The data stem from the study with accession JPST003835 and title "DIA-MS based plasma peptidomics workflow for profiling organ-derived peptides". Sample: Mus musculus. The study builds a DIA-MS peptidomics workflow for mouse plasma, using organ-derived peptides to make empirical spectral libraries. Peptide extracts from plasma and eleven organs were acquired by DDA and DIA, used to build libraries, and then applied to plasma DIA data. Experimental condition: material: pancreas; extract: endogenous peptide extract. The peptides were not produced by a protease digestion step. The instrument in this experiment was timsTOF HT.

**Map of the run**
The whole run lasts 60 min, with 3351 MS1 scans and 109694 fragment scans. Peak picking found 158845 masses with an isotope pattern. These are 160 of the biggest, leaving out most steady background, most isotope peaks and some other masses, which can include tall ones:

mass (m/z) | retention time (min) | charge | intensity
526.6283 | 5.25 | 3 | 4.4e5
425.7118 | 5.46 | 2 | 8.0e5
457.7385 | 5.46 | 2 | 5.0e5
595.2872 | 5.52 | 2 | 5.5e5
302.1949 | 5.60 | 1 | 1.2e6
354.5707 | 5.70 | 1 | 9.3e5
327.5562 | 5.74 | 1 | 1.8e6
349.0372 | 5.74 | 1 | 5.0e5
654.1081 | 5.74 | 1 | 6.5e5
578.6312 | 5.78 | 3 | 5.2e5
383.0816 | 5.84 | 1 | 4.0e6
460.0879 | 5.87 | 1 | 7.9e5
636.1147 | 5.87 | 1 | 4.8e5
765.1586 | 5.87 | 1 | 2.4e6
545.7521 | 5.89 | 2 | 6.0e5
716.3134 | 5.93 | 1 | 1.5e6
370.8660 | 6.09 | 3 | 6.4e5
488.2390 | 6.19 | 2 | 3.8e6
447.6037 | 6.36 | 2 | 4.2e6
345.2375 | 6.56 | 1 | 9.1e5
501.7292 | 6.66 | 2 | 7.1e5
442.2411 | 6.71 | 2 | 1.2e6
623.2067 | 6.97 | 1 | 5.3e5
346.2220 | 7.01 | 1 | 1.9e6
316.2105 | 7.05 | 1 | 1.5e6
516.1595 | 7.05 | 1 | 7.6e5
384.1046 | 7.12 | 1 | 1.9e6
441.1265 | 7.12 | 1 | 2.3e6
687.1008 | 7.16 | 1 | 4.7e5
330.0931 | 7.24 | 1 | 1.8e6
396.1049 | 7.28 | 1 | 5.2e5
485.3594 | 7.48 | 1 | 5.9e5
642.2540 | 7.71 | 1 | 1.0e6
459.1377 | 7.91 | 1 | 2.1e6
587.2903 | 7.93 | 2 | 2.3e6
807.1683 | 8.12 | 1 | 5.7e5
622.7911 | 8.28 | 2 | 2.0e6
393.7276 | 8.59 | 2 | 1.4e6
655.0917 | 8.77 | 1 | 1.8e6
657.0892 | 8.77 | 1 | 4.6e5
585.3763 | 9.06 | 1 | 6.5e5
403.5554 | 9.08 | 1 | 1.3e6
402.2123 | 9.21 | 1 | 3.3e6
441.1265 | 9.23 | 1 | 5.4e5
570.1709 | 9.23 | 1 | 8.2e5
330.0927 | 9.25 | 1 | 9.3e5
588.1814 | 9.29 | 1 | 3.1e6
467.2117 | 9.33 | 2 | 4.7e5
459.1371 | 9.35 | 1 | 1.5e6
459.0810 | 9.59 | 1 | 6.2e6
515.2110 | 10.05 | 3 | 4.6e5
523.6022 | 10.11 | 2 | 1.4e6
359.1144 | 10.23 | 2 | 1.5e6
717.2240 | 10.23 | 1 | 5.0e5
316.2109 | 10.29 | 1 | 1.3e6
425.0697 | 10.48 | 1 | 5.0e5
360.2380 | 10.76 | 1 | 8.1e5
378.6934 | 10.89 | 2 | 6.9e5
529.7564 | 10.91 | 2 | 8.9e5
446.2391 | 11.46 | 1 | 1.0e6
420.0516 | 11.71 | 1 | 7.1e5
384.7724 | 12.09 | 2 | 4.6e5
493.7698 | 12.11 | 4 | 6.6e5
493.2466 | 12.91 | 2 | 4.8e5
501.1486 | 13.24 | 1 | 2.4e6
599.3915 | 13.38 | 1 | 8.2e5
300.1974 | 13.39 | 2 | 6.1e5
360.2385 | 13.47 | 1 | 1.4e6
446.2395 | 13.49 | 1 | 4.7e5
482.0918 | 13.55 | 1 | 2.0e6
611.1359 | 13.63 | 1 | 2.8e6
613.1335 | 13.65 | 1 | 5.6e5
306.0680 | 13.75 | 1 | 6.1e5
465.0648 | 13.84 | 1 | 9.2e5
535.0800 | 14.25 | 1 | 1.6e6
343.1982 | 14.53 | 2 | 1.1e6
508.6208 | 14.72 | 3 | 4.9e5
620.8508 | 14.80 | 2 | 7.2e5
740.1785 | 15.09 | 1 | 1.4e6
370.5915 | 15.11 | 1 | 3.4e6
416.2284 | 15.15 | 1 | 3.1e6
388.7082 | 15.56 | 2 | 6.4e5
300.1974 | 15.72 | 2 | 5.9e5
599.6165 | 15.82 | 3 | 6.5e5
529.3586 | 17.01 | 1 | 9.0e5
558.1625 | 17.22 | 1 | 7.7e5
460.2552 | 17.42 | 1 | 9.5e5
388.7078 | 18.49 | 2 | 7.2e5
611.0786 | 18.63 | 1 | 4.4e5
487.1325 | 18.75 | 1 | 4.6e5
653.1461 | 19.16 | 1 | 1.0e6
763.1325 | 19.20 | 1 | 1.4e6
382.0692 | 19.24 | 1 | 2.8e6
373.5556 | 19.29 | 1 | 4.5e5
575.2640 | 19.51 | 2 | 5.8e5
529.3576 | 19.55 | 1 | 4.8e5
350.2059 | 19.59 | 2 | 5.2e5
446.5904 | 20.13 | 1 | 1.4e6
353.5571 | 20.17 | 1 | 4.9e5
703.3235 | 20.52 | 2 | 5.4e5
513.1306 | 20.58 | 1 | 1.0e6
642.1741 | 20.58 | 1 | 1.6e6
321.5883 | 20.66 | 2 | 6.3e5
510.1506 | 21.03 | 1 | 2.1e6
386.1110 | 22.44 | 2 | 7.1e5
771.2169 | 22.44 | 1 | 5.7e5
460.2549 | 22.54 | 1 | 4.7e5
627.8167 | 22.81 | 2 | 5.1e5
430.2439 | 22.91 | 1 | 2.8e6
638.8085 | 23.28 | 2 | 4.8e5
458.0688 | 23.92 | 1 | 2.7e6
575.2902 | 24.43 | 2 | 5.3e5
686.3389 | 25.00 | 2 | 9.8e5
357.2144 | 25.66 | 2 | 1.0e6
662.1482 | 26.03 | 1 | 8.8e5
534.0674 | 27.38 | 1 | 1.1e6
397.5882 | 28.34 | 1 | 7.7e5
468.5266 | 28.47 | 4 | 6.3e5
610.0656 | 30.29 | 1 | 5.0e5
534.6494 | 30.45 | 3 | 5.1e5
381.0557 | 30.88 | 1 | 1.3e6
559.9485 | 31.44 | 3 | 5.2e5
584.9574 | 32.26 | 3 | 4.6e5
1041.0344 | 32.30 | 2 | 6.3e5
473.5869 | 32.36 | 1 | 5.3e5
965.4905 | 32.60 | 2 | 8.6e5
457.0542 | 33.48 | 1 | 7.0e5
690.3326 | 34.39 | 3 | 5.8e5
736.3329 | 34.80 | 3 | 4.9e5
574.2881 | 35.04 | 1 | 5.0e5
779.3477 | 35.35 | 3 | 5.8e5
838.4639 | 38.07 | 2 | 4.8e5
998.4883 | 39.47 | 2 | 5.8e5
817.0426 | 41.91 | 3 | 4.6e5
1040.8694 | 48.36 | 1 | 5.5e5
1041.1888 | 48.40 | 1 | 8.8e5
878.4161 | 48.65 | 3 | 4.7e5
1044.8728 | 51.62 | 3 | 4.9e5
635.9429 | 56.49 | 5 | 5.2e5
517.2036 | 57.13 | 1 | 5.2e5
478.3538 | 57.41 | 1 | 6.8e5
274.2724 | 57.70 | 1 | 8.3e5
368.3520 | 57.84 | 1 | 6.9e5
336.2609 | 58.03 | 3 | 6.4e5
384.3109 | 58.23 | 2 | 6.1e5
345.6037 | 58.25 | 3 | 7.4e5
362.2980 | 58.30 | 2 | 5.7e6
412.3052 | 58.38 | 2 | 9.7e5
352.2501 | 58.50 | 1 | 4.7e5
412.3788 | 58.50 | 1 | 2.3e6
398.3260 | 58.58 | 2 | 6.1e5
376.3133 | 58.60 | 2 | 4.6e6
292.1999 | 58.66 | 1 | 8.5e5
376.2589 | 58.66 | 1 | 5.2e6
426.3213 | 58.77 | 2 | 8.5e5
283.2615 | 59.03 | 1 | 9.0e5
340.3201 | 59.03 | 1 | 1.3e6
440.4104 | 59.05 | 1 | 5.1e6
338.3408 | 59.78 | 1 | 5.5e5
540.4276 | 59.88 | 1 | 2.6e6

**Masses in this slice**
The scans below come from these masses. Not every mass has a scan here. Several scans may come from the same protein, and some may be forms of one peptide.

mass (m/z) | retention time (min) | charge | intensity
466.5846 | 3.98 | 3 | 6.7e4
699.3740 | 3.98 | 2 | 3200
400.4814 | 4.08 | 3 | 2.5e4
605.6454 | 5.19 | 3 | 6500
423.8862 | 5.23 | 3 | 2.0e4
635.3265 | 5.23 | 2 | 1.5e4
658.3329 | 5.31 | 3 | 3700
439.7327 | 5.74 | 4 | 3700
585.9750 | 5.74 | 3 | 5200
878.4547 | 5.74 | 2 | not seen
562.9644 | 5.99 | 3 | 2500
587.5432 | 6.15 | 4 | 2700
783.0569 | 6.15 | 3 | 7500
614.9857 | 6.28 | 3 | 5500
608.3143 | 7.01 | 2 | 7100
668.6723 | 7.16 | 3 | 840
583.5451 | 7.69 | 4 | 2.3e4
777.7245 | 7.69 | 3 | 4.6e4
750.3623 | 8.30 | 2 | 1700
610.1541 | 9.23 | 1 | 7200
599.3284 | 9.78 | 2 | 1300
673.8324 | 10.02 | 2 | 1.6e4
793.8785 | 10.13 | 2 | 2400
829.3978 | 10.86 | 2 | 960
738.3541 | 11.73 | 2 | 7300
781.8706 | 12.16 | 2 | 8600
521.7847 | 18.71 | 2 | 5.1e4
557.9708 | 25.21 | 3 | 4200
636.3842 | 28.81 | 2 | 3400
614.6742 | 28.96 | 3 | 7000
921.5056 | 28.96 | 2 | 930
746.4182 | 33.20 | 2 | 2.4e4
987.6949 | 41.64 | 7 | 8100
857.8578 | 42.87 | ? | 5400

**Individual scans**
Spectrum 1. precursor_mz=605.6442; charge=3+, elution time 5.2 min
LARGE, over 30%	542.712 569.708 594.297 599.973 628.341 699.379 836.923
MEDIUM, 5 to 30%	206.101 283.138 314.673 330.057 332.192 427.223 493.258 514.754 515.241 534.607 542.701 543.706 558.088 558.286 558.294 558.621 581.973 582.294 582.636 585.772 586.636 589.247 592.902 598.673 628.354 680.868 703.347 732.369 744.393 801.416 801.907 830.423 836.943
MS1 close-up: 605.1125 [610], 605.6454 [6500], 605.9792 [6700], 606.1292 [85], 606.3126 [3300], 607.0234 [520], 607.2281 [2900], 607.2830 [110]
Sequences that fit:
  AAANQGKKSEMAPAQGQK | 90%
Ions assigned: {"y6++": 314.673, "y3": 332.192, "b10++": 493.258, "y10-H2O++": 514.754, "y10-NH3++": 515.241, "y15+++": 534.607, "y16+++": 558.286, "b12-NH3++": 585.772, "b12++": 594.297, "precursor-NH3+++": 599.973, "y6": 628.341, "y7": 699.379, "y14++": 744.393, "y15++": 801.416, "y8": 830.423, "y16++": 836.923}

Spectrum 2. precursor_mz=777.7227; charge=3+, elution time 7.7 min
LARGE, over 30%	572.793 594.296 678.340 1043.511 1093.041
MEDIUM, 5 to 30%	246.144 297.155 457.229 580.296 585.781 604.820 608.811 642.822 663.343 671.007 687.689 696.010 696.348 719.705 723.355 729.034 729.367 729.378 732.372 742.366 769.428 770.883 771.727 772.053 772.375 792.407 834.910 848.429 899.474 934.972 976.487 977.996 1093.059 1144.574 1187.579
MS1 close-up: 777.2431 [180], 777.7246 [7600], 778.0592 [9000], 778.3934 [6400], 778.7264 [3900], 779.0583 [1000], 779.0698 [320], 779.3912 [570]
Relative to scan 1, the neutral mass is about 516.24 Da heavier. The peaks in common include scan 1's b12++. Moved by the same mass, divided by the ion's charge: that scan's y3 to 848.429 (y8 here), y6 to 1144.574 (y11 here), y6++ to 572.793 (y11++ here).
Sequences that fit:
  AAANQGKKSEMAPAQGQKASMVQ | 90%
Ions assigned: {"y2": 246.144, "int(PAQ)": 297.155, "y11++": 572.793, "b12-NH3++": 585.781, "b12++": 594.296, "b13++": 642.822, "y6": 663.343, "b14++": 678.340, "b15++": 742.366, "b8": 769.428, "b16++": 770.883, "precursor-H2O+++": 771.727, "precursor-NH3+++": 772.053, "b17++": 834.910, "y8": 848.429, "y9": 976.487, "b20++": 977.996, "b21++": 1043.511, "b22++": 1093.041, "y11": 1144.574, "b12": 1187.579}

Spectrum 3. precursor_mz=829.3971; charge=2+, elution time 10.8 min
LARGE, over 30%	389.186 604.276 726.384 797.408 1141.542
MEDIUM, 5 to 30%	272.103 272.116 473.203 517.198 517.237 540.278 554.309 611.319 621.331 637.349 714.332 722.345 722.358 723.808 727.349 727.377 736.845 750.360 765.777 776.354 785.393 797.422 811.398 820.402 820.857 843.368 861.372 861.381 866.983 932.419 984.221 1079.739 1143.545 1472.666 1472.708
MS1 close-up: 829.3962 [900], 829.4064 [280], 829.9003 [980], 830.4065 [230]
Sequences that fit:
  ASMVQSQEAPKQDAPA | 90%
Ions assigned: {"b3-H2O": 272.103, "b4": 389.186, "int(QSQE)": 473.203, "b5": 517.237, "int(PKQDA)": 540.278, "b6": 604.276, "y6-H2O": 611.319, "b7-H2O": 714.332, "y7": 726.384, "b14-H2O++": 727.349, "y14++": 750.360, "b15-NH3++": 776.354, "y8": 797.422, "precursor-H2O++": 820.402, "b8-H2O": 843.368, "b8": 861.381, "b9": 932.419, "y11": 1141.542}

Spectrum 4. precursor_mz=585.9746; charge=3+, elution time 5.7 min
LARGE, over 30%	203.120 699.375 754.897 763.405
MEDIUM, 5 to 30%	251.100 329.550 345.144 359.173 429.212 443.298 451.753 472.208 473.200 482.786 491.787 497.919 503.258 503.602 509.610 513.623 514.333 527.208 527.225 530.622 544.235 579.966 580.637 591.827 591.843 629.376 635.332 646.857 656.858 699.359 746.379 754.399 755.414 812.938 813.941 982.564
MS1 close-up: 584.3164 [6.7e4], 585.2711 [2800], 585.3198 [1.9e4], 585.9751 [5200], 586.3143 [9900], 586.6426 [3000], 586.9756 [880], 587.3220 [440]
Sequences that fit:
  MVQSQEAPKQDAPAKK | 90%
Ions assigned: {"a2": 203.120, "b3": 359.173, "y4": 443.298, "int(QSQE)": 473.200, "y9-H2O++": 482.786, "y9++": 491.787, "y5": 514.333, "precursor-H2O+++": 579.966, "y11++": 591.827, "y12-H2O++": 646.857, "y13++": 699.375, "y14-H2O++": 754.399, "y14-NH3++": 754.897, "y14++": 763.405, "y15++": 812.938, "y9": 982.564}

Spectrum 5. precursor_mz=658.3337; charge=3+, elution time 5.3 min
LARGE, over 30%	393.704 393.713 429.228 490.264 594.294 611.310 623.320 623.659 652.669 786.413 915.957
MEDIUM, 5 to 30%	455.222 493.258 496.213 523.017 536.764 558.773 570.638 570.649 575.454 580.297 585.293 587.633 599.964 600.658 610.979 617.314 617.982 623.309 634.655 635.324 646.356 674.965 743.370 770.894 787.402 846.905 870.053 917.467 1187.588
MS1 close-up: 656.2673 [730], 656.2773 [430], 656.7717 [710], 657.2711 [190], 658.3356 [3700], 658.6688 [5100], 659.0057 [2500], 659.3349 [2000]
Relative to scan 1, the neutral mass is about 158.07 Da heavier. Shared peaks include scan 1's b10++ and b12++. Moved by the same mass, divided by the ion's charge: scan 1's y3 to 490.264 (y5 here), y6 to 786.413 (y8 here), y6++ to 393.713 (y8++ here), y16++ to 915.957 (y18++ here), y16+++ to 610.979 (y18+++ here).
Sequences that fit:
  AAANQGKKSEMAPAQGQKAS | 90%
Ions assigned: {"y8++": 393.713, "y9++": 429.228, "y5": 490.264, "b10++": 493.258, "b6-NH3": 496.213, "b11++": 558.773, "b12-H2O++": 585.293, "b12++": 594.294, "y18+++": 610.979, "y18+++ isotope": 611.310, "b7-H2O": 623.320, "y19+++": 634.655, "precursor-NH3+++": 652.669, "b16++": 770.894, "y8": 786.413, "y18++": 915.957, "b12": 1187.588}

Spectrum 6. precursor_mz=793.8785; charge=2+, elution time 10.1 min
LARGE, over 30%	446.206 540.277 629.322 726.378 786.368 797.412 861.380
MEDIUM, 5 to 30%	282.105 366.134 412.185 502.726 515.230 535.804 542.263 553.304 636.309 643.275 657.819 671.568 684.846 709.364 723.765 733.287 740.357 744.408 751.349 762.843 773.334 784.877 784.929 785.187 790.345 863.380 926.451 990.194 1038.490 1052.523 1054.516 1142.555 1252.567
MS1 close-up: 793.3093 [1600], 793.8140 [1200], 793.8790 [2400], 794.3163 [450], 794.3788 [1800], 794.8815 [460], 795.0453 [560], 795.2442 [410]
Relative to scan 3, the neutral mass is about 71.04 Da lighter. Recurring here: that scan's y7 and y8. Moved by the same mass: that scan's b5 to 446.206 (b4 here), b8 to 790.345 (b7 here), b9 to 861.380 (b8 here).
Sequences that fit:
  SMVQSQEAPKQDAPA | 99%
Ions assigned: {"int(QDAP)": 412.185, "b4": 446.206, "b5-H2O": 515.230, "int(PKQDA)": 540.277, "y6": 629.322, "b6-H2O": 643.275, "y13++": 684.846, "y7-NH3": 709.364, "y7": 726.378, "b14-H2O++": 740.357, "precursor-H2O++": 784.877, "b7": 790.345, "y8": 797.412, "b8": 861.380, "y9": 926.451, "y10": 1054.516, "y12-NH3": 1252.567}

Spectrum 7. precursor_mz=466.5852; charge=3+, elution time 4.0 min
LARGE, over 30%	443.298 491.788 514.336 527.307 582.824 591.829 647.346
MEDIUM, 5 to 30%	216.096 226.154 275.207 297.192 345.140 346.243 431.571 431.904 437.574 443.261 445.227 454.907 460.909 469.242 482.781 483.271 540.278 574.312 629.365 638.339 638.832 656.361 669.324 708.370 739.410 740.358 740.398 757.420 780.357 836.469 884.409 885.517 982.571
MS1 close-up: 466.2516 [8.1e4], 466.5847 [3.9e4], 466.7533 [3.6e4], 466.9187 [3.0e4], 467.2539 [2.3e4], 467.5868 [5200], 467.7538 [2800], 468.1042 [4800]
Compared with scan 4, this peptide measures about 358.17 Da lighter. Recurring here: that scan's y4, y5, y9, y9++ and y11++.
Sequences that fit:
  SQEAPKQDAPAKK | 99%
Ions assigned: {"b2": 216.096, "int(PK)": 226.154, "y2": 275.207, "int(APK)": 297.192, "b3": 345.140, "y3": 346.243, "y12+++": 437.574, "y8++": 443.261, "y4": 443.298, "precursor-NH3+++": 460.909, "int(PKQD)": 469.242, "y9-H2O++": 482.781, "y9-NH3++": 483.271, "y9++": 491.788, "y5": 514.336, "y10++": 527.307, "int(PKQDA)": 540.278, "y11-H2O++": 582.824, "y11++": 591.829, "y6": 629.365, "y12-NH3++": 647.346, "y7-H2O": 739.410, "y7-NH3": 740.398, "y7": 757.420, "b8": 884.409, "y8": 885.517, "y9": 982.571}

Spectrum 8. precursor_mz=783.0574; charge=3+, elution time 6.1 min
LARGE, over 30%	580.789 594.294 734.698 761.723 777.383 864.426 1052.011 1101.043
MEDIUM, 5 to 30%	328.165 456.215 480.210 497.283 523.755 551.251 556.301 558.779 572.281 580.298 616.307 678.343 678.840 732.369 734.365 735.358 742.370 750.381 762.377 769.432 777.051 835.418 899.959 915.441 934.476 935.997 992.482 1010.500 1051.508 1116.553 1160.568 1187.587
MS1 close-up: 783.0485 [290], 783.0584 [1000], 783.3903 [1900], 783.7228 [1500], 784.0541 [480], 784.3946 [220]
Compared with scan 2, the neutral mass is about 16.00 Da heavier. Shared peaks include scan 2's b8, b12, b12++, b14++ and b15++. Moved by the same mass, divided by the ion's charge: scan 2's b21++ to 1051.508, b22++ to 1101.043, y8 to 864.426, y9 to 992.482, y11 to 1160.568.
Sequences that fit:
  AAANQGKKSEMAPAQGQKASM(+15.99)VQ | 99%
Ions assigned: {"b4": 328.165, "b5": 456.215, "y4": 480.210, "y10-NH3++": 523.755, "y5": 551.251, "b11++": 558.779, "y11-NH3++": 572.281, "y11++": 580.789, "b12++": 594.294, "y12++": 616.307, "b14++": 678.343, "b14++ isotope": 678.840, "b15++": 742.370, "precursor-CH4SO+++": 761.723, "b16-NH3++": 762.377, "b8": 769.432, "precursor-H2O+++": 777.051, "precursor-NH3+++": 777.383, "y8": 864.426, "b19++": 934.476, "y9": 992.482, "y19++": 1010.500, "b21++": 1051.508, "b22++": 1101.043, "b11": 1116.553, "y11": 1160.568, "b12": 1187.587}

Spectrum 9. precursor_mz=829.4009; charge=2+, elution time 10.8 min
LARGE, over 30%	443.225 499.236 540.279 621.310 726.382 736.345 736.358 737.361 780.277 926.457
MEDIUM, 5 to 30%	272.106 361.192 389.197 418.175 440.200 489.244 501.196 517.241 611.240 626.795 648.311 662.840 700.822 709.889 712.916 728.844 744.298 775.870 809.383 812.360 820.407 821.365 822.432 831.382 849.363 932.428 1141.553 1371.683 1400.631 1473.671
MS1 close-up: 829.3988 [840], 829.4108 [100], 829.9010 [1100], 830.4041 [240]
The same precursor as scan 3 and at about the same time. The peaks in common include that scan's b5, b9, y7 and y11.
Sequences that fit:
  ASMVQSQEAPKQDAPA | 90%
Ions assigned: {"b3-H2O": 272.106, "int(VQSQ)": 443.225, "b5-H2O": 499.236, "b5": 517.241, "int(PKQDA)": 540.279, "y12-NH3++": 626.795, "b13++": 700.822, "y7": 726.382, "b14++": 736.345, "b15-H2O++": 775.870, "y9": 926.457, "b9": 932.428, "y11": 1141.553, "b13": 1400.631}

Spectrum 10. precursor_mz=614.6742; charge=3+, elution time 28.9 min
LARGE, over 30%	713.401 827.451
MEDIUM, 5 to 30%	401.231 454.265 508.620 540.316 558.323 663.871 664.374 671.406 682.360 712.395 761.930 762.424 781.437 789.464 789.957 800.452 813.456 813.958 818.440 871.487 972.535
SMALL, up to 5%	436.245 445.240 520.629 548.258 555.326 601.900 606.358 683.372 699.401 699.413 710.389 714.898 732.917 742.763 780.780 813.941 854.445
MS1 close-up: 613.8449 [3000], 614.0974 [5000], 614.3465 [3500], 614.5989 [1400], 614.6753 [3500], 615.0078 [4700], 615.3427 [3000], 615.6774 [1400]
Sequences that fit:
  ASKSAILEATPKEVPMVA | 99%
Ions assigned: {"b9++": 436.245, "b5": 445.240, "int(PKEV)": 454.265, "b6-H2O": 540.316, "b6": 558.323, "b13++": 663.871, "b13++ isotope": 664.374, "b7": 671.406, "int(PKEVPM)": 682.360, "y13++": 699.401, "b14++": 713.401, "b15++": 761.930, "b15++ isotope": 762.424, "b8": 800.452, "b16-H2O++": 818.440, "b16++": 827.451, "b9": 871.487, "b10": 972.535}

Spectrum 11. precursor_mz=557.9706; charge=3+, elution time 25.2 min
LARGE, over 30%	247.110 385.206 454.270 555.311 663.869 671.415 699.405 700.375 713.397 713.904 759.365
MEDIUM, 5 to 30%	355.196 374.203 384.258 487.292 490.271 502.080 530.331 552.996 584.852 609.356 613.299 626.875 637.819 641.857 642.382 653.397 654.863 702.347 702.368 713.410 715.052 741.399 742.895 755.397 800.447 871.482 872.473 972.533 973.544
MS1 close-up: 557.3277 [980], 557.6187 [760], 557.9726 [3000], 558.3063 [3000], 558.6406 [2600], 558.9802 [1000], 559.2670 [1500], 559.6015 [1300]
Compared with scan 10, this peptide measures about 170.11 Da lighter. Shared peaks include that scan's b7, b8, b9, b10, b13++ and b14++.
Sequences that fit:
  ASKSAILEATPKEVPM | 90%
Ions assigned: {"y2": 247.110, "int(PKE)": 355.196, "b4": 374.203, "b7-H2O": 653.397, "b13-H2O++": 654.863, "b13++": 663.869, "b7": 671.415, "y6": 700.375, "b14++": 713.397, "b8": 800.447, "b9": 871.482, "b10": 972.533}

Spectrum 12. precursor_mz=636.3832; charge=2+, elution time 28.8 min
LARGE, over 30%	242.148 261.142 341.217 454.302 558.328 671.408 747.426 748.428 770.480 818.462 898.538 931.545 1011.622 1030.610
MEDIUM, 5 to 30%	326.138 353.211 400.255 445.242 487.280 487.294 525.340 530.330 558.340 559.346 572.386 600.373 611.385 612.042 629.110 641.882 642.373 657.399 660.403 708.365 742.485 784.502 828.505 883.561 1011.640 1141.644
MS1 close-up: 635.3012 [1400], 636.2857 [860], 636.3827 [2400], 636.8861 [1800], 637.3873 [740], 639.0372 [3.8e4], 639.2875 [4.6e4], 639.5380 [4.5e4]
Sequences that fit:
  IQVLASKSAILE | 99%
Ions assigned: {"b2": 242.148, "y2": 261.142, "b3": 341.217, "int(LASK)": 400.255, "b4": 454.302, "b5": 525.340, "y6-H2O": 642.373, "y6": 660.403, "y7": 747.426, "y8": 818.462, "b9": 898.538, "y9": 931.545, "b10": 1011.622, "y10": 1030.610, "y11-NH3": 1141.644}

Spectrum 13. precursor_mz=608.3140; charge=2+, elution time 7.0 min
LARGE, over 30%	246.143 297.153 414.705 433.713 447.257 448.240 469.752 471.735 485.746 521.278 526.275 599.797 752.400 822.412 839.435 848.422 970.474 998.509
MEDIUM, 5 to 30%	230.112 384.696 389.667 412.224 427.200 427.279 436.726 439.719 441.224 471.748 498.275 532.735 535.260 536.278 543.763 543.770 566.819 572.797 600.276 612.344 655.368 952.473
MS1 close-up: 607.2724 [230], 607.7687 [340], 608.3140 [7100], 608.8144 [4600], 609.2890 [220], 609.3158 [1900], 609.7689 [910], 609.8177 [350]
Compared with scan 2, this peptide measures about 1115.53 Da lighter. The peaks in common include that scan's y2, y8 and y11++. Moved by the same mass, divided by the ion's charge: scan 2's b21++ to 485.746 (b10++ here).
Sequences that fit:
  APAQGQKASMVQ | 98%
Ions assigned: {"y2": 246.143, "int(PAQ)": 297.153, "b10++": 485.746, "b11-H2O++": 526.275, "y5": 535.260, "y11++": 572.797, "precursor-NH3++": 599.797, "b8": 752.400, "b9-NH3": 822.412, "b9": 839.435, "y8": 848.422, "b10-H2O": 952.473, "b10": 970.474}

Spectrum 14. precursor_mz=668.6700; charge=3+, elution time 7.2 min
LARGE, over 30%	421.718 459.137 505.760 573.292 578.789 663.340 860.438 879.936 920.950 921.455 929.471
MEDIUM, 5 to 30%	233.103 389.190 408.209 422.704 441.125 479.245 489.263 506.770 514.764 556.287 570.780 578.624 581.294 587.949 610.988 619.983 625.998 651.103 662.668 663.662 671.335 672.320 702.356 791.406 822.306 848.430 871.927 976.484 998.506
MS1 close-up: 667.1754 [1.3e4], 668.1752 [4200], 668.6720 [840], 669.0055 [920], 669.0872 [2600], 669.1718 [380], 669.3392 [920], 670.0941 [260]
Against scan 2, this peptide measures about 327.16 Da lighter. Shared peaks include that scan's y6, y8 and y9. Moved by the same mass, divided by the ion's charge: scan 2's b12 to 860.438 (b8 here), b13++ to 479.245 (b9++ here), b14++ to 514.764 (b10++ here), b15++ to 578.789 (b11++ here), b17++ to 671.335 (b13++ here).
Sequences that fit:
  QGKKSEMAPAQGQKASMVQ | 90%
Ions assigned: {"b8-H2O++": 421.718, "b9++": 479.245, "b10-H2O++": 505.760, "b10++": 514.764, "b11++": 578.789, "precursor-H2O+++": 662.668, "y6": 663.340, "b13++": 671.335, "y7": 791.406, "y8": 848.430, "b8": 860.438, "b17++": 879.936, "b18-NH3++": 920.950, "b18-NH3++ isotope": 921.455, "b18++": 929.471, "y9": 976.484}

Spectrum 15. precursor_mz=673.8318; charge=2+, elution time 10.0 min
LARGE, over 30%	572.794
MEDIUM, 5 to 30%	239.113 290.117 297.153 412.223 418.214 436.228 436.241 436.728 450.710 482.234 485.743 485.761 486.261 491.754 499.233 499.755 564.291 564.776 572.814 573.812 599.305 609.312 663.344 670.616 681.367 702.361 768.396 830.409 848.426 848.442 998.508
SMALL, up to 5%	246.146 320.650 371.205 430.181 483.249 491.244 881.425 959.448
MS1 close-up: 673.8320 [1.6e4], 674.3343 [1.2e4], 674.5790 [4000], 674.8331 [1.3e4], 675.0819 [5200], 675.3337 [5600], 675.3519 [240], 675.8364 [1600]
Relative to scan 13, this peptide measures about 131.04 Da heavier. Shared peaks include that scan's y2, y8 and y11++.
Sequences that fit:
  MAPAQGQKASMVQ | 90%
Ions assigned: {"y2": 246.146, "int(ASM)": 290.117, "int(PAQ)": 297.153, "int(KASM)": 418.214, "int(PAQGQ)": 482.234, "b10++": 485.743, "b5": 499.233, "y11-NH3++": 564.291, "y11++": 572.794, "y12-H2O++": 599.305, "y6": 663.344, "y8-H2O": 830.409, "y8": 848.426, "y9-NH3": 959.448}

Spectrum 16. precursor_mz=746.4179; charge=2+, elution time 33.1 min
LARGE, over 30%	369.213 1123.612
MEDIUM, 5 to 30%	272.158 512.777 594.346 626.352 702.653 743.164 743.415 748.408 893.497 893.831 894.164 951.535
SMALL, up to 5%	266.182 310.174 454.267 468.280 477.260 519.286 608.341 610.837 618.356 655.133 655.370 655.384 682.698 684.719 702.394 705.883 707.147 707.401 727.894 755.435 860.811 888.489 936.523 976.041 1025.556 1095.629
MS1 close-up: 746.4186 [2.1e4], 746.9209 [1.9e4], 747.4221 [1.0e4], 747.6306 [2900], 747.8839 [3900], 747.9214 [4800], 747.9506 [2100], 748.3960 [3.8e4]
Sequences that fit:
  ATPKEVPMVAVPPVG | 90%
Ions assigned: {"y3": 272.158, "y4": 369.213, "int(PKEV)": 454.267, "y5": 468.280, "b9++": 477.260, "b10++": 512.777, "b6-H2O": 608.341, "b12++": 610.837, "b6": 626.352, "y14-NH3++": 702.394, "b11": 1123.612}

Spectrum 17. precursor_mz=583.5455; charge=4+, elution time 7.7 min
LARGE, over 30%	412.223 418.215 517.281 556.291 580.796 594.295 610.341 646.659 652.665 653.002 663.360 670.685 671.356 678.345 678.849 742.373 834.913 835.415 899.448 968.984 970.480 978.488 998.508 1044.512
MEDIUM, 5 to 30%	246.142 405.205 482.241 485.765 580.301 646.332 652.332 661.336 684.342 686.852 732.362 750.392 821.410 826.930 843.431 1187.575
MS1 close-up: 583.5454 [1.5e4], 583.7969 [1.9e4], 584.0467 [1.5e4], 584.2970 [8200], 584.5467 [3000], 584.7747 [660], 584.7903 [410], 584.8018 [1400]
Same neutral mass as scan 2, in a different charge state and at about the same time. Recurring here: scan 2's b12, b12++, b14++, b15++, b17++ and y2.
Sequences that fit:
  AAANQGKKSEMAPAQGQKASMVQ | 90%
Ions assigned: {"y2": 246.142, "int(KASM)": 418.215, "b12++": 594.295, "y6-NH3": 646.332, "b20+++": 652.332, "b20+++ isotope": 652.665, "b20+++ 2nd isotope": 653.002, "y6": 663.360, "b14++": 678.345, "b14++ isotope": 678.849, "b15++": 742.373, "b17++": 834.913, "b17++ isotope": 835.415, "b20-H2O++": 968.984, "b12": 1187.575}

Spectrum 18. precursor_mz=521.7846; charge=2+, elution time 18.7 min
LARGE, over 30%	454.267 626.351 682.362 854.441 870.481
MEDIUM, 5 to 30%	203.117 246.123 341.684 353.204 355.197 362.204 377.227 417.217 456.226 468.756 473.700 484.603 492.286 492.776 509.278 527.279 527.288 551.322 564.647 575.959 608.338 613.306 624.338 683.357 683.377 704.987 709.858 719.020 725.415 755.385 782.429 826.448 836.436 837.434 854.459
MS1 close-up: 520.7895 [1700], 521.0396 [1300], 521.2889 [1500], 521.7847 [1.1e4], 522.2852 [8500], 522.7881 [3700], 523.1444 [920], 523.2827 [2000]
Sequences that fit:
  ATPKEVPMVA | 99%
Ions assigned: {"b7-H2O++": 353.204, "int(PKE)": 355.197, "b7++": 362.204, "y4": 417.217, "int(PKEV)": 454.267, "b5-H2O": 509.278, "b5": 527.279, "int(PKEVP)": 551.322, "b6-H2O": 608.338, "b6": 626.351, "int(PKEVPM)": 682.362, "a8": 826.448, "b8-H2O": 836.436, "b8": 854.441, "y8": 870.481}

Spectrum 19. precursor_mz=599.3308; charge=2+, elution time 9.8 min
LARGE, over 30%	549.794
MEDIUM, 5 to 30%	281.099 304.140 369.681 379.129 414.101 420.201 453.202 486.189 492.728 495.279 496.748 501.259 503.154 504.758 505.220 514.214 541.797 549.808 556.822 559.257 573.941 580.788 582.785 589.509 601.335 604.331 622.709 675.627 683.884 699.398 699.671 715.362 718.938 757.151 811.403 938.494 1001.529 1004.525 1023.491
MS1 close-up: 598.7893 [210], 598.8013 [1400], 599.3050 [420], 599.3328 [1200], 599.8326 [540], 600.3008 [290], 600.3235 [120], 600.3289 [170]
Sequences that fit:
  VPPVGSKASSPAT | 60%
Ions assigned: {"b11-H2O++": 495.279, "y11++": 501.259, "y12++": 549.794, "y11": 1001.529}

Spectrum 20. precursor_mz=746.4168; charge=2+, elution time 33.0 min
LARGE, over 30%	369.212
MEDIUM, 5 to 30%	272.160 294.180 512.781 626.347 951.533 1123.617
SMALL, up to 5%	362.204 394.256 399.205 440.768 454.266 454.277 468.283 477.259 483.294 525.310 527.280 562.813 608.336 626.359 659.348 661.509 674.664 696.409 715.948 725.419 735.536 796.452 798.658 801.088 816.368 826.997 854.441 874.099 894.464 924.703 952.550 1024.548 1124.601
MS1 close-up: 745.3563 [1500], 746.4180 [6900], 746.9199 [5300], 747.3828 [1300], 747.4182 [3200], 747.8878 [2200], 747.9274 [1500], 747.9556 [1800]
The same precursor as scan 16 and at about the same time. Shared peaks include that scan's b6, b9++, b10++, b11, y3, y4 and y5.
Sequences that fit:
  ATPKEVPMVAVPPVG | 99%
Ions assigned: {"y3": 272.160, "int(VPP)": 294.180, "b7++": 362.204, "y4": 369.212, "int(PMVA)": 399.205, "int(PKEV)": 454.266, "y5": 468.283, "b9++": 477.259, "b10++": 512.781, "b5": 527.280, "b6-H2O": 608.336, "b6": 626.347, "b8": 854.441, "b10": 1024.548, "b11": 1123.617}

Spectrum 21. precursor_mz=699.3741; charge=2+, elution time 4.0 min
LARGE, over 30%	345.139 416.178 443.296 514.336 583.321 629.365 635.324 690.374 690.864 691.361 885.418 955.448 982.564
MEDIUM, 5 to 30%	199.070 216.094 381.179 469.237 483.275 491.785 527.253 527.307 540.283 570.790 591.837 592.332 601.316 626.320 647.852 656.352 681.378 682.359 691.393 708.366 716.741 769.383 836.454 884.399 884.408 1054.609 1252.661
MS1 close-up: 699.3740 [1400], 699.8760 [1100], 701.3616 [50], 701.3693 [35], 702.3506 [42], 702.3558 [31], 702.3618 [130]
Same neutral mass as scan 7, at another charge and at about the same time. Shared peaks include that scan's b8, y4, y5, y6, y9, y9++, y10++ and y11++.
Sequences that fit:
  SQEAPKQDAPAKK | 99%
Ions assigned: {"b2-NH3": 199.070, "b2": 216.094, "b3": 345.139, "b4": 416.178, "y4": 443.296, "int(PKQD)": 469.237, "y9-NH3++": 483.275, "y9++": 491.785, "y5": 514.336, "y10++": 527.307, "y11-NH3++": 583.321, "y11++": 591.837, "b12++": 626.320, "y6": 629.365, "precursor-H2O++": 690.374, "precursor-NH3++": 690.864, "precursor-NH3++ isotope": 691.361, "b7": 769.383, "b8": 884.408, "b9": 955.448, "y9": 982.564}

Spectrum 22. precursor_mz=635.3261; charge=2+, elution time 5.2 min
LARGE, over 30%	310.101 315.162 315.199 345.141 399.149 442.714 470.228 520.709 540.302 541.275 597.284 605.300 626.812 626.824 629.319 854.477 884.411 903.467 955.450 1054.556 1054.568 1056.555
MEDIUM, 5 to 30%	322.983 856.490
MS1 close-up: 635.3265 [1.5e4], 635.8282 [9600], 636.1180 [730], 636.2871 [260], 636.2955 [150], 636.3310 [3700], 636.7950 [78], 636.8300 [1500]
Relative to scan 21, the neutral mass is about 128.10 Da lighter. The peaks in common include scan 21's b3, b8 and b9. Moved by the same mass: that scan's y4 to 315.199 (y3 here), y9 to 854.477 (y8 here).
Sequences that fit:
  SQEAPKQDAPAK | 99%
Ions assigned: {"y6++": 315.162, "y3": 315.199, "b3": 345.141, "b4-NH3": 399.149, "b8++": 442.714, "precursor-NH3++": 626.812, "y6": 629.319, "y8": 854.477, "b8": 884.411, "b9": 955.450, "y10": 1054.556}

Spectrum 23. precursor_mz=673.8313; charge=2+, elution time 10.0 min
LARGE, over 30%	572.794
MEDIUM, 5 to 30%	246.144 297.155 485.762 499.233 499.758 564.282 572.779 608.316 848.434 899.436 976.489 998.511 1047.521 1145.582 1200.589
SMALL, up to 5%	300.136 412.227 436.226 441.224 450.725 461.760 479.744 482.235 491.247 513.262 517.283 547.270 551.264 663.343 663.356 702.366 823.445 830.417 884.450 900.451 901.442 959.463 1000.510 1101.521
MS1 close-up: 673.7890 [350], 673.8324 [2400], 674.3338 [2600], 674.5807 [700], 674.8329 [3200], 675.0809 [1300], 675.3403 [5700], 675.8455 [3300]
The same precursor as scan 15 and at about the same time. The peaks in common include that scan's b5, y2, y6, y8 and y11++.
Sequences that fit:
  MAPAQGQKASMVQ | 99%
Ions assigned: {"y2": 246.144, "int(PAQ)": 297.155, "b3": 300.136, "y9-H2O++": 479.744, "int(PAQGQ)": 482.235, "b5": 499.233, "b11++": 551.264, "y11-NH3++": 564.282, "y11++": 572.794, "y12++": 608.316, "y6": 663.343, "y8-H2O": 830.417, "y8": 848.434, "y9-NH3": 959.463, "y9": 976.489, "y10": 1047.521, "b11": 1101.521, "b12": 1200.589}

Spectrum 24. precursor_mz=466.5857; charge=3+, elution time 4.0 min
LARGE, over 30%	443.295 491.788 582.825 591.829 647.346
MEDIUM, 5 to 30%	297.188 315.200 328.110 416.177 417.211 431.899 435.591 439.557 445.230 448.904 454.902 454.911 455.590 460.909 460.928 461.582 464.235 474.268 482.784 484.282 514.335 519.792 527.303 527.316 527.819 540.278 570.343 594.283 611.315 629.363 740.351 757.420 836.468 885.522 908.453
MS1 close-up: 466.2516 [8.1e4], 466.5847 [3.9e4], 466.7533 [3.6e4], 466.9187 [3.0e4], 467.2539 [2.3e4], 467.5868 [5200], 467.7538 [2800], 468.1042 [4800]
The same precursor as scan 7 and at about the same time. Recurring here: scan 7's y4, y5, y6, y7, y8, y9++, y10++ and y11++.
Sequences that fit:
  SQEAPKQDAPAKK | 99%
Ions assigned: {"b3-NH3": 328.110, "b4": 416.177, "y4": 443.295, "precursor-NH3+++": 460.909, "y9-H2O++": 482.784, "y9++": 491.788, "y5": 514.335, "y10++": 527.303, "int(PKQDA)": 540.278, "y11-H2O++": 582.825, "y11++": 591.829, "y6": 629.363, "y12-NH3++": 647.346, "y7": 757.420, "y8": 885.522}

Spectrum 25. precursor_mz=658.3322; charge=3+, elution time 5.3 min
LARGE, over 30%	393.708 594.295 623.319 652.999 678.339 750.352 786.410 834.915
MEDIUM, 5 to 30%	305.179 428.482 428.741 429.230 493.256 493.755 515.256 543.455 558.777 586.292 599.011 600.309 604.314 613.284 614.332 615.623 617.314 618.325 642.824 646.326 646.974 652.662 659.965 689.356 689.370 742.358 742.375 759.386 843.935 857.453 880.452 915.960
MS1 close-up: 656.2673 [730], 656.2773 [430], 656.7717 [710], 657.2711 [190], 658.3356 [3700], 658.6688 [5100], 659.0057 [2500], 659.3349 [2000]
Same precursor as scan 5 and at about the same time. Recurring here: that scan's b10++, b11++, b12++, y8, y8++, y9++ and y18++.
Sequences that fit:
  AAANQGKKSEMAPAQGQKAS | 99%
Ions assigned: {"y3": 305.179, "y8++": 393.708, "b9++": 428.741, "y9++": 429.230, "b10++": 493.256, "b10++ isotope": 493.755, "b11++": 558.777, "b12++": 594.295, "y6-H2O": 600.309, "y6": 618.325, "b7-H2O": 623.319, "b13++": 642.824, "precursor-NH3+++": 652.662, "precursor-NH3+++ isotope": 652.999, "b14++": 678.339, "y7": 689.356, "b15++": 742.375, "y15++": 759.386, "y8": 786.410, "b17++": 834.915, "y9": 857.453, "y17++": 880.452, "y18++": 915.960}

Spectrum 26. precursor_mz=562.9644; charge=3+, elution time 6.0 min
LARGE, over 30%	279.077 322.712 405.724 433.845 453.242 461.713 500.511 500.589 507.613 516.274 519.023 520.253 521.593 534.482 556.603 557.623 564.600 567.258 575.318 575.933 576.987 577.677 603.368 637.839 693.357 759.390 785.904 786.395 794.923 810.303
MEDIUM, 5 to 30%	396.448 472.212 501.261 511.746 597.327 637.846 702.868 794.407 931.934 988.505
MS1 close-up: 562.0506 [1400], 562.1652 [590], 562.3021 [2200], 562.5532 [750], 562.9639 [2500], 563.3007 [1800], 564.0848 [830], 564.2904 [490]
Sequences that fit:
  VANQGTKQEGVSNQVK | 90%
Ions assigned: {"y5": 575.318, "y12++": 637.839, "y13-NH3++": 693.357, "y15-NH3++": 785.904, "y15++": 794.407, "y9": 988.505}

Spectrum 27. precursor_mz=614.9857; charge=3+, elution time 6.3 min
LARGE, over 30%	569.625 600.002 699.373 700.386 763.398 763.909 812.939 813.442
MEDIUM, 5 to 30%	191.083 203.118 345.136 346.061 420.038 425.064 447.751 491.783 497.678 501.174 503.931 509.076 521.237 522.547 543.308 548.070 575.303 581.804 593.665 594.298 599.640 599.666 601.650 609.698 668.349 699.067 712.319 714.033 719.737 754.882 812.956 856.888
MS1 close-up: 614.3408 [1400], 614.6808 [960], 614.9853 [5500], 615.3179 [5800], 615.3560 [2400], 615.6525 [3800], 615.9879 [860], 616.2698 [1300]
Against scan 4, the neutral mass is about 87.03 Da heavier. The peaks in common include scan 4's y9++, y13++, y14++ and y15++.
Sequences that fit:
  SMVQSQEAPKQDAPAKK | 90%
Ions assigned: {"a2": 191.083, "y9++": 491.783, "y13++": 699.373, "y14-NH3++": 754.882, "y14++": 763.398, "y15++": 812.939, "y15++ isotope": 813.442}

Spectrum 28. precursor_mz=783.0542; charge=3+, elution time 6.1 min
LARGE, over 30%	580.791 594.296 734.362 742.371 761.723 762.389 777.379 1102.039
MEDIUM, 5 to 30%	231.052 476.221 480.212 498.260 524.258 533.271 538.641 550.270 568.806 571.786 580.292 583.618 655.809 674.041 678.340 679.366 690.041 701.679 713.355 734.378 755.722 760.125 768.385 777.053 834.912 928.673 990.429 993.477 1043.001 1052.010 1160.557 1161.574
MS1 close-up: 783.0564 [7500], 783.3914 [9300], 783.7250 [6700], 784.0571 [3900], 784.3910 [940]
The same precursor as scan 8 and at about the same time. The peaks in common include that scan's b12++, b14++, b15++, y4 and y11++.
Sequences that fit:
  AAANQGKKSEMAPAQGQKASM(+15.99)VQ | 60%
Ions assigned: {"int(KSEM)": 476.221, "y4": 480.212, "y11-H2O++": 571.786, "y11++": 580.791, "b12++": 594.296, "b14++": 678.340, "b15++": 742.371, "precursor-CH4SO+++": 761.723, "precursor-H2O+++": 777.053, "precursor-NH3+++": 777.379, "b17++": 834.912, "b21-NH3++": 1043.001}

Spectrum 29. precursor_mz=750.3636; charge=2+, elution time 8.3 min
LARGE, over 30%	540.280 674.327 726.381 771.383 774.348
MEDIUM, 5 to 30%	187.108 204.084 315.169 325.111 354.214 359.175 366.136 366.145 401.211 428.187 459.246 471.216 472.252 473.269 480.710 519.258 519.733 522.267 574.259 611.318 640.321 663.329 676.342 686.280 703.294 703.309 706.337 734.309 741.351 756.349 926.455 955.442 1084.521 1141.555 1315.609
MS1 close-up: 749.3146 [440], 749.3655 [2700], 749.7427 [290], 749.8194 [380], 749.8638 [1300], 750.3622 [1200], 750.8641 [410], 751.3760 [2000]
Compared with scan 6, the neutral mass is about 87.03 Da lighter. The peaks in common include scan 6's y7 and y9. Shifted by that mass: that scan's b4 to 359.175 (b3 here), b7 to 703.309 (b6 here), b8 to 774.348 (b7 here).
Sequences that fit:
  MVQSQEAPKQDAPA | 90%
Ions assigned: {"y2": 187.108, "int(VQS)": 315.169, "int(PKQ)": 354.214, "b3": 359.175, "y10-NH3++": 519.258, "int(PKQDA)": 540.280, "b5": 574.259, "y6-H2O": 611.318, "b6-NH3": 686.280, "b6": 703.309, "y7": 726.381, "precursor-H2O++": 741.351, "b7-H2O": 756.349, "b7": 774.348, "y9": 926.455, "y11": 1141.555}

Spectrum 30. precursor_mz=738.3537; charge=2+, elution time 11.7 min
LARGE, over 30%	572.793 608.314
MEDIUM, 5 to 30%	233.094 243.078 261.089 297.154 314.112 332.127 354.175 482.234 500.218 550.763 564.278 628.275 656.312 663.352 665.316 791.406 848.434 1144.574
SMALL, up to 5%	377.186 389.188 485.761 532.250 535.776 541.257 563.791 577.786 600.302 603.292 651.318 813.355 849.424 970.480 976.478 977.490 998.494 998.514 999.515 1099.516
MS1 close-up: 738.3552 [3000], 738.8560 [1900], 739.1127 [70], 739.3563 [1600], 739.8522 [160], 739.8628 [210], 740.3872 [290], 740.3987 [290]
Compared with scan 15, the neutral mass is about 129.04 Da heavier. Shared peaks include scan 15's y6, y8 and y11++. Moved by the same mass: that scan's b5 to 628.275 (b6 here).
Sequences that fit:
  EMAPAQGQKASMVQ | 99%
Ions assigned: {"a2": 233.094, "b2-H2O": 243.078, "b2": 261.089, "int(PAQ)": 297.154, "b3-H2O": 314.112, "b3": 332.127, "int(PAQG)": 354.175, "y3": 377.186, "int(PAQGQ)": 482.234, "b5": 500.218, "b11-H2O++": 541.257, "y11-H2O++": 563.791, "y11-NH3++": 564.278, "y11++": 572.793, "y12++": 608.314, "b6": 628.275, "b13-H2O++": 656.312, "y6": 663.352, "b13++": 665.316, "y7": 791.406, "b8": 813.355, "y8": 848.434, "y9": 976.478, "b11": 1099.516, "y11": 1144.574}

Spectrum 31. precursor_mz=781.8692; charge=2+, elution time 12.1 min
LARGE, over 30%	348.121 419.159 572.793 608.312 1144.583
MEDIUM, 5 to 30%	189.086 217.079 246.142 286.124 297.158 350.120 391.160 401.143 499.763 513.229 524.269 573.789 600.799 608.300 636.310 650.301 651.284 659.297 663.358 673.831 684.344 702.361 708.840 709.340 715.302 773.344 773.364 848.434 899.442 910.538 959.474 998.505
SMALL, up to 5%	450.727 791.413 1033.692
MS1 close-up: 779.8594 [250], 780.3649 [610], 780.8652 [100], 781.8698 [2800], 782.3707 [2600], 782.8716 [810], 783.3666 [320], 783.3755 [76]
Against scan 30, this peptide measures about 87.03 Da heavier. Shared peaks include that scan's y6, y7, y8, y11, y11++ and y12++. Shifted by that mass, divided by the ion's charge: that scan's b2 to 348.121 (b3 here), b3 to 419.159 (b4 here), b6 to 715.302 (b7 here), b13++ to 708.840 (b14++ here).
Sequences that fit:
  SEMAPAQGQKASMVQ | 99%
Ions assigned: {"a2": 189.086, "b2": 217.079, "y2": 246.142, "int(PAQ)": 297.158, "b3": 348.121, "b4-H2O": 401.143, "b4": 419.159, "y10++": 524.269, "y11++": 572.793, "y12++": 608.312, "b13-H2O++": 650.301, "b13++": 659.297, "y6": 663.358, "y13++": 673.831, "b14++": 708.840, "b7": 715.302, "precursor-NH3++": 773.364, "y7": 791.413, "y8": 848.434, "y9-NH3": 959.474, "y11": 1144.583}

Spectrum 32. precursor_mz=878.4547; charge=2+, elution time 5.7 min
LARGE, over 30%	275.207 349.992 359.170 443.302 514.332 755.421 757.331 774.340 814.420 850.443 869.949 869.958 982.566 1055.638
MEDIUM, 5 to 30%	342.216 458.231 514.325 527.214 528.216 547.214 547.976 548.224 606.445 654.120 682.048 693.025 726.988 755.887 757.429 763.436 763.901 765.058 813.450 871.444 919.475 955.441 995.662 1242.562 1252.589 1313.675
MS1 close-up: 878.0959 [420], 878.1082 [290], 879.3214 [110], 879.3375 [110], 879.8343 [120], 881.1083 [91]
Same neutral mass as scan 4, at another charge and at about the same time. Shared peaks include that scan's b3, y4, y5 and y9.
Sequences that fit:
  MVQSQEAPKQDAPAKK | 90%
Ions assigned: {"y2": 275.207, "b3": 359.170, "y4": 443.302, "y5": 514.332, "b7-NH3": 757.331, "y7": 757.429, "b7": 774.340, "precursor-NH3++": 869.949, "y9": 982.566, "b11": 1242.562}

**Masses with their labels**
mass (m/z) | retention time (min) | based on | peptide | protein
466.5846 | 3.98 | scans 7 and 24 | SQEAPKQDAPAKK | Rrbp1
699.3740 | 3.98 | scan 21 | SQEAPKQDAPAKK | Rrbp1
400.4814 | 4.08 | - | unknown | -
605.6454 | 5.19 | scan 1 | AAANQGKKSEMAPAQGQK | Rrbp1
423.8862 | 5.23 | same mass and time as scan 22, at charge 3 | SQEAPKQDAPAK | Rrbp1
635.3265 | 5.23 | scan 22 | SQEAPKQDAPAK | Rrbp1
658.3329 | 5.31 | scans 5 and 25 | AAANQGKKSEMAPAQGQKAS | Rrbp1
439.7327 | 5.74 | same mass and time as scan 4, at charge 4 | MVQSQEAPKQDAPAKK | Rrbp1
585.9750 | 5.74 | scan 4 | MVQSQEAPKQDAPAKK | Rrbp1
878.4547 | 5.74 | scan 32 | MVQSQEAPKQDAPAKK | Rrbp1
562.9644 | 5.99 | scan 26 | VANQGTKQEGVSNQVK | Rrbp1
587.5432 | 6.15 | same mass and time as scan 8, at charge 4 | AAANQGKKSEMAPAQGQKASM(+15.99)VQ | Rrbp1
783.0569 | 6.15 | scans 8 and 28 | AAANQGKKSEMAPAQGQKASM(+15.99)VQ | Rrbp1
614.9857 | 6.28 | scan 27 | SMVQSQEAPKQDAPAKK | Rrbp1
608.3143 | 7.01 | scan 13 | APAQGQKASMVQ | Rrbp1
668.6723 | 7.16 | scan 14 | QGKKSEMAPAQGQKASMVQ | Rrbp1
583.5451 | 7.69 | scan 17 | AAANQGKKSEMAPAQGQKASMVQ | Rrbp1
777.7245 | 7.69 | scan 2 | AAANQGKKSEMAPAQGQKASMVQ | Rrbp1
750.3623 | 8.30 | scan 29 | MVQSQEAPKQDAPA | Rrbp1
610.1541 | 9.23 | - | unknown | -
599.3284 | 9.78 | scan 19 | VPPVGSKASSPAT (uncertain) | Rrbp1, if the peptide is right
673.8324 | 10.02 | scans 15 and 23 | MAPAQGQKASMVQ | Rrbp1
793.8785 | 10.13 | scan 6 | SMVQSQEAPKQDAPA | Rrbp1
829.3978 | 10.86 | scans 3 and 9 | ASMVQSQEAPKQDAPA | Rrbp1
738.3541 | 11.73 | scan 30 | EMAPAQGQKASMVQ | Rrbp1
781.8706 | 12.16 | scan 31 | SEMAPAQGQKASMVQ | Rrbp1
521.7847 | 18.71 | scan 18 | ATPKEVPMVA | Rrbp1
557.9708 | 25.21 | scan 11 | ASKSAILEATPKEVPM | Rrbp1
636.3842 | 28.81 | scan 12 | IQVLASKSAILE | Rrbp1
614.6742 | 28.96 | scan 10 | ASKSAILEATPKEVPMVA | Rrbp1
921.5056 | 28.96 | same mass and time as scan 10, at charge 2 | ASKSAILEATPKEVPMVA | Rrbp1
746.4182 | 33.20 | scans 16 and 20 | ATPKEVPMVAVPPVG | Rrbp1
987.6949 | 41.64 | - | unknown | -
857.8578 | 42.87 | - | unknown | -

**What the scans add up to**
- Scans 1, 2, 3, 4, 5, 6, 7, 8, 9, 10, 11, 12, 13, 14, 15, 16, 17, 18, 20, 21, 22, 23, 24, 25, 26, 27, 29, 30, 31 and 32: 21 peptides of Ribosome-binding protein 1 (Rrbp1, Q99PL5). These scans cover residues 160-186, 746-761 and 795-830 of its 1605 residues. Scans 19 and 28 may belong here too.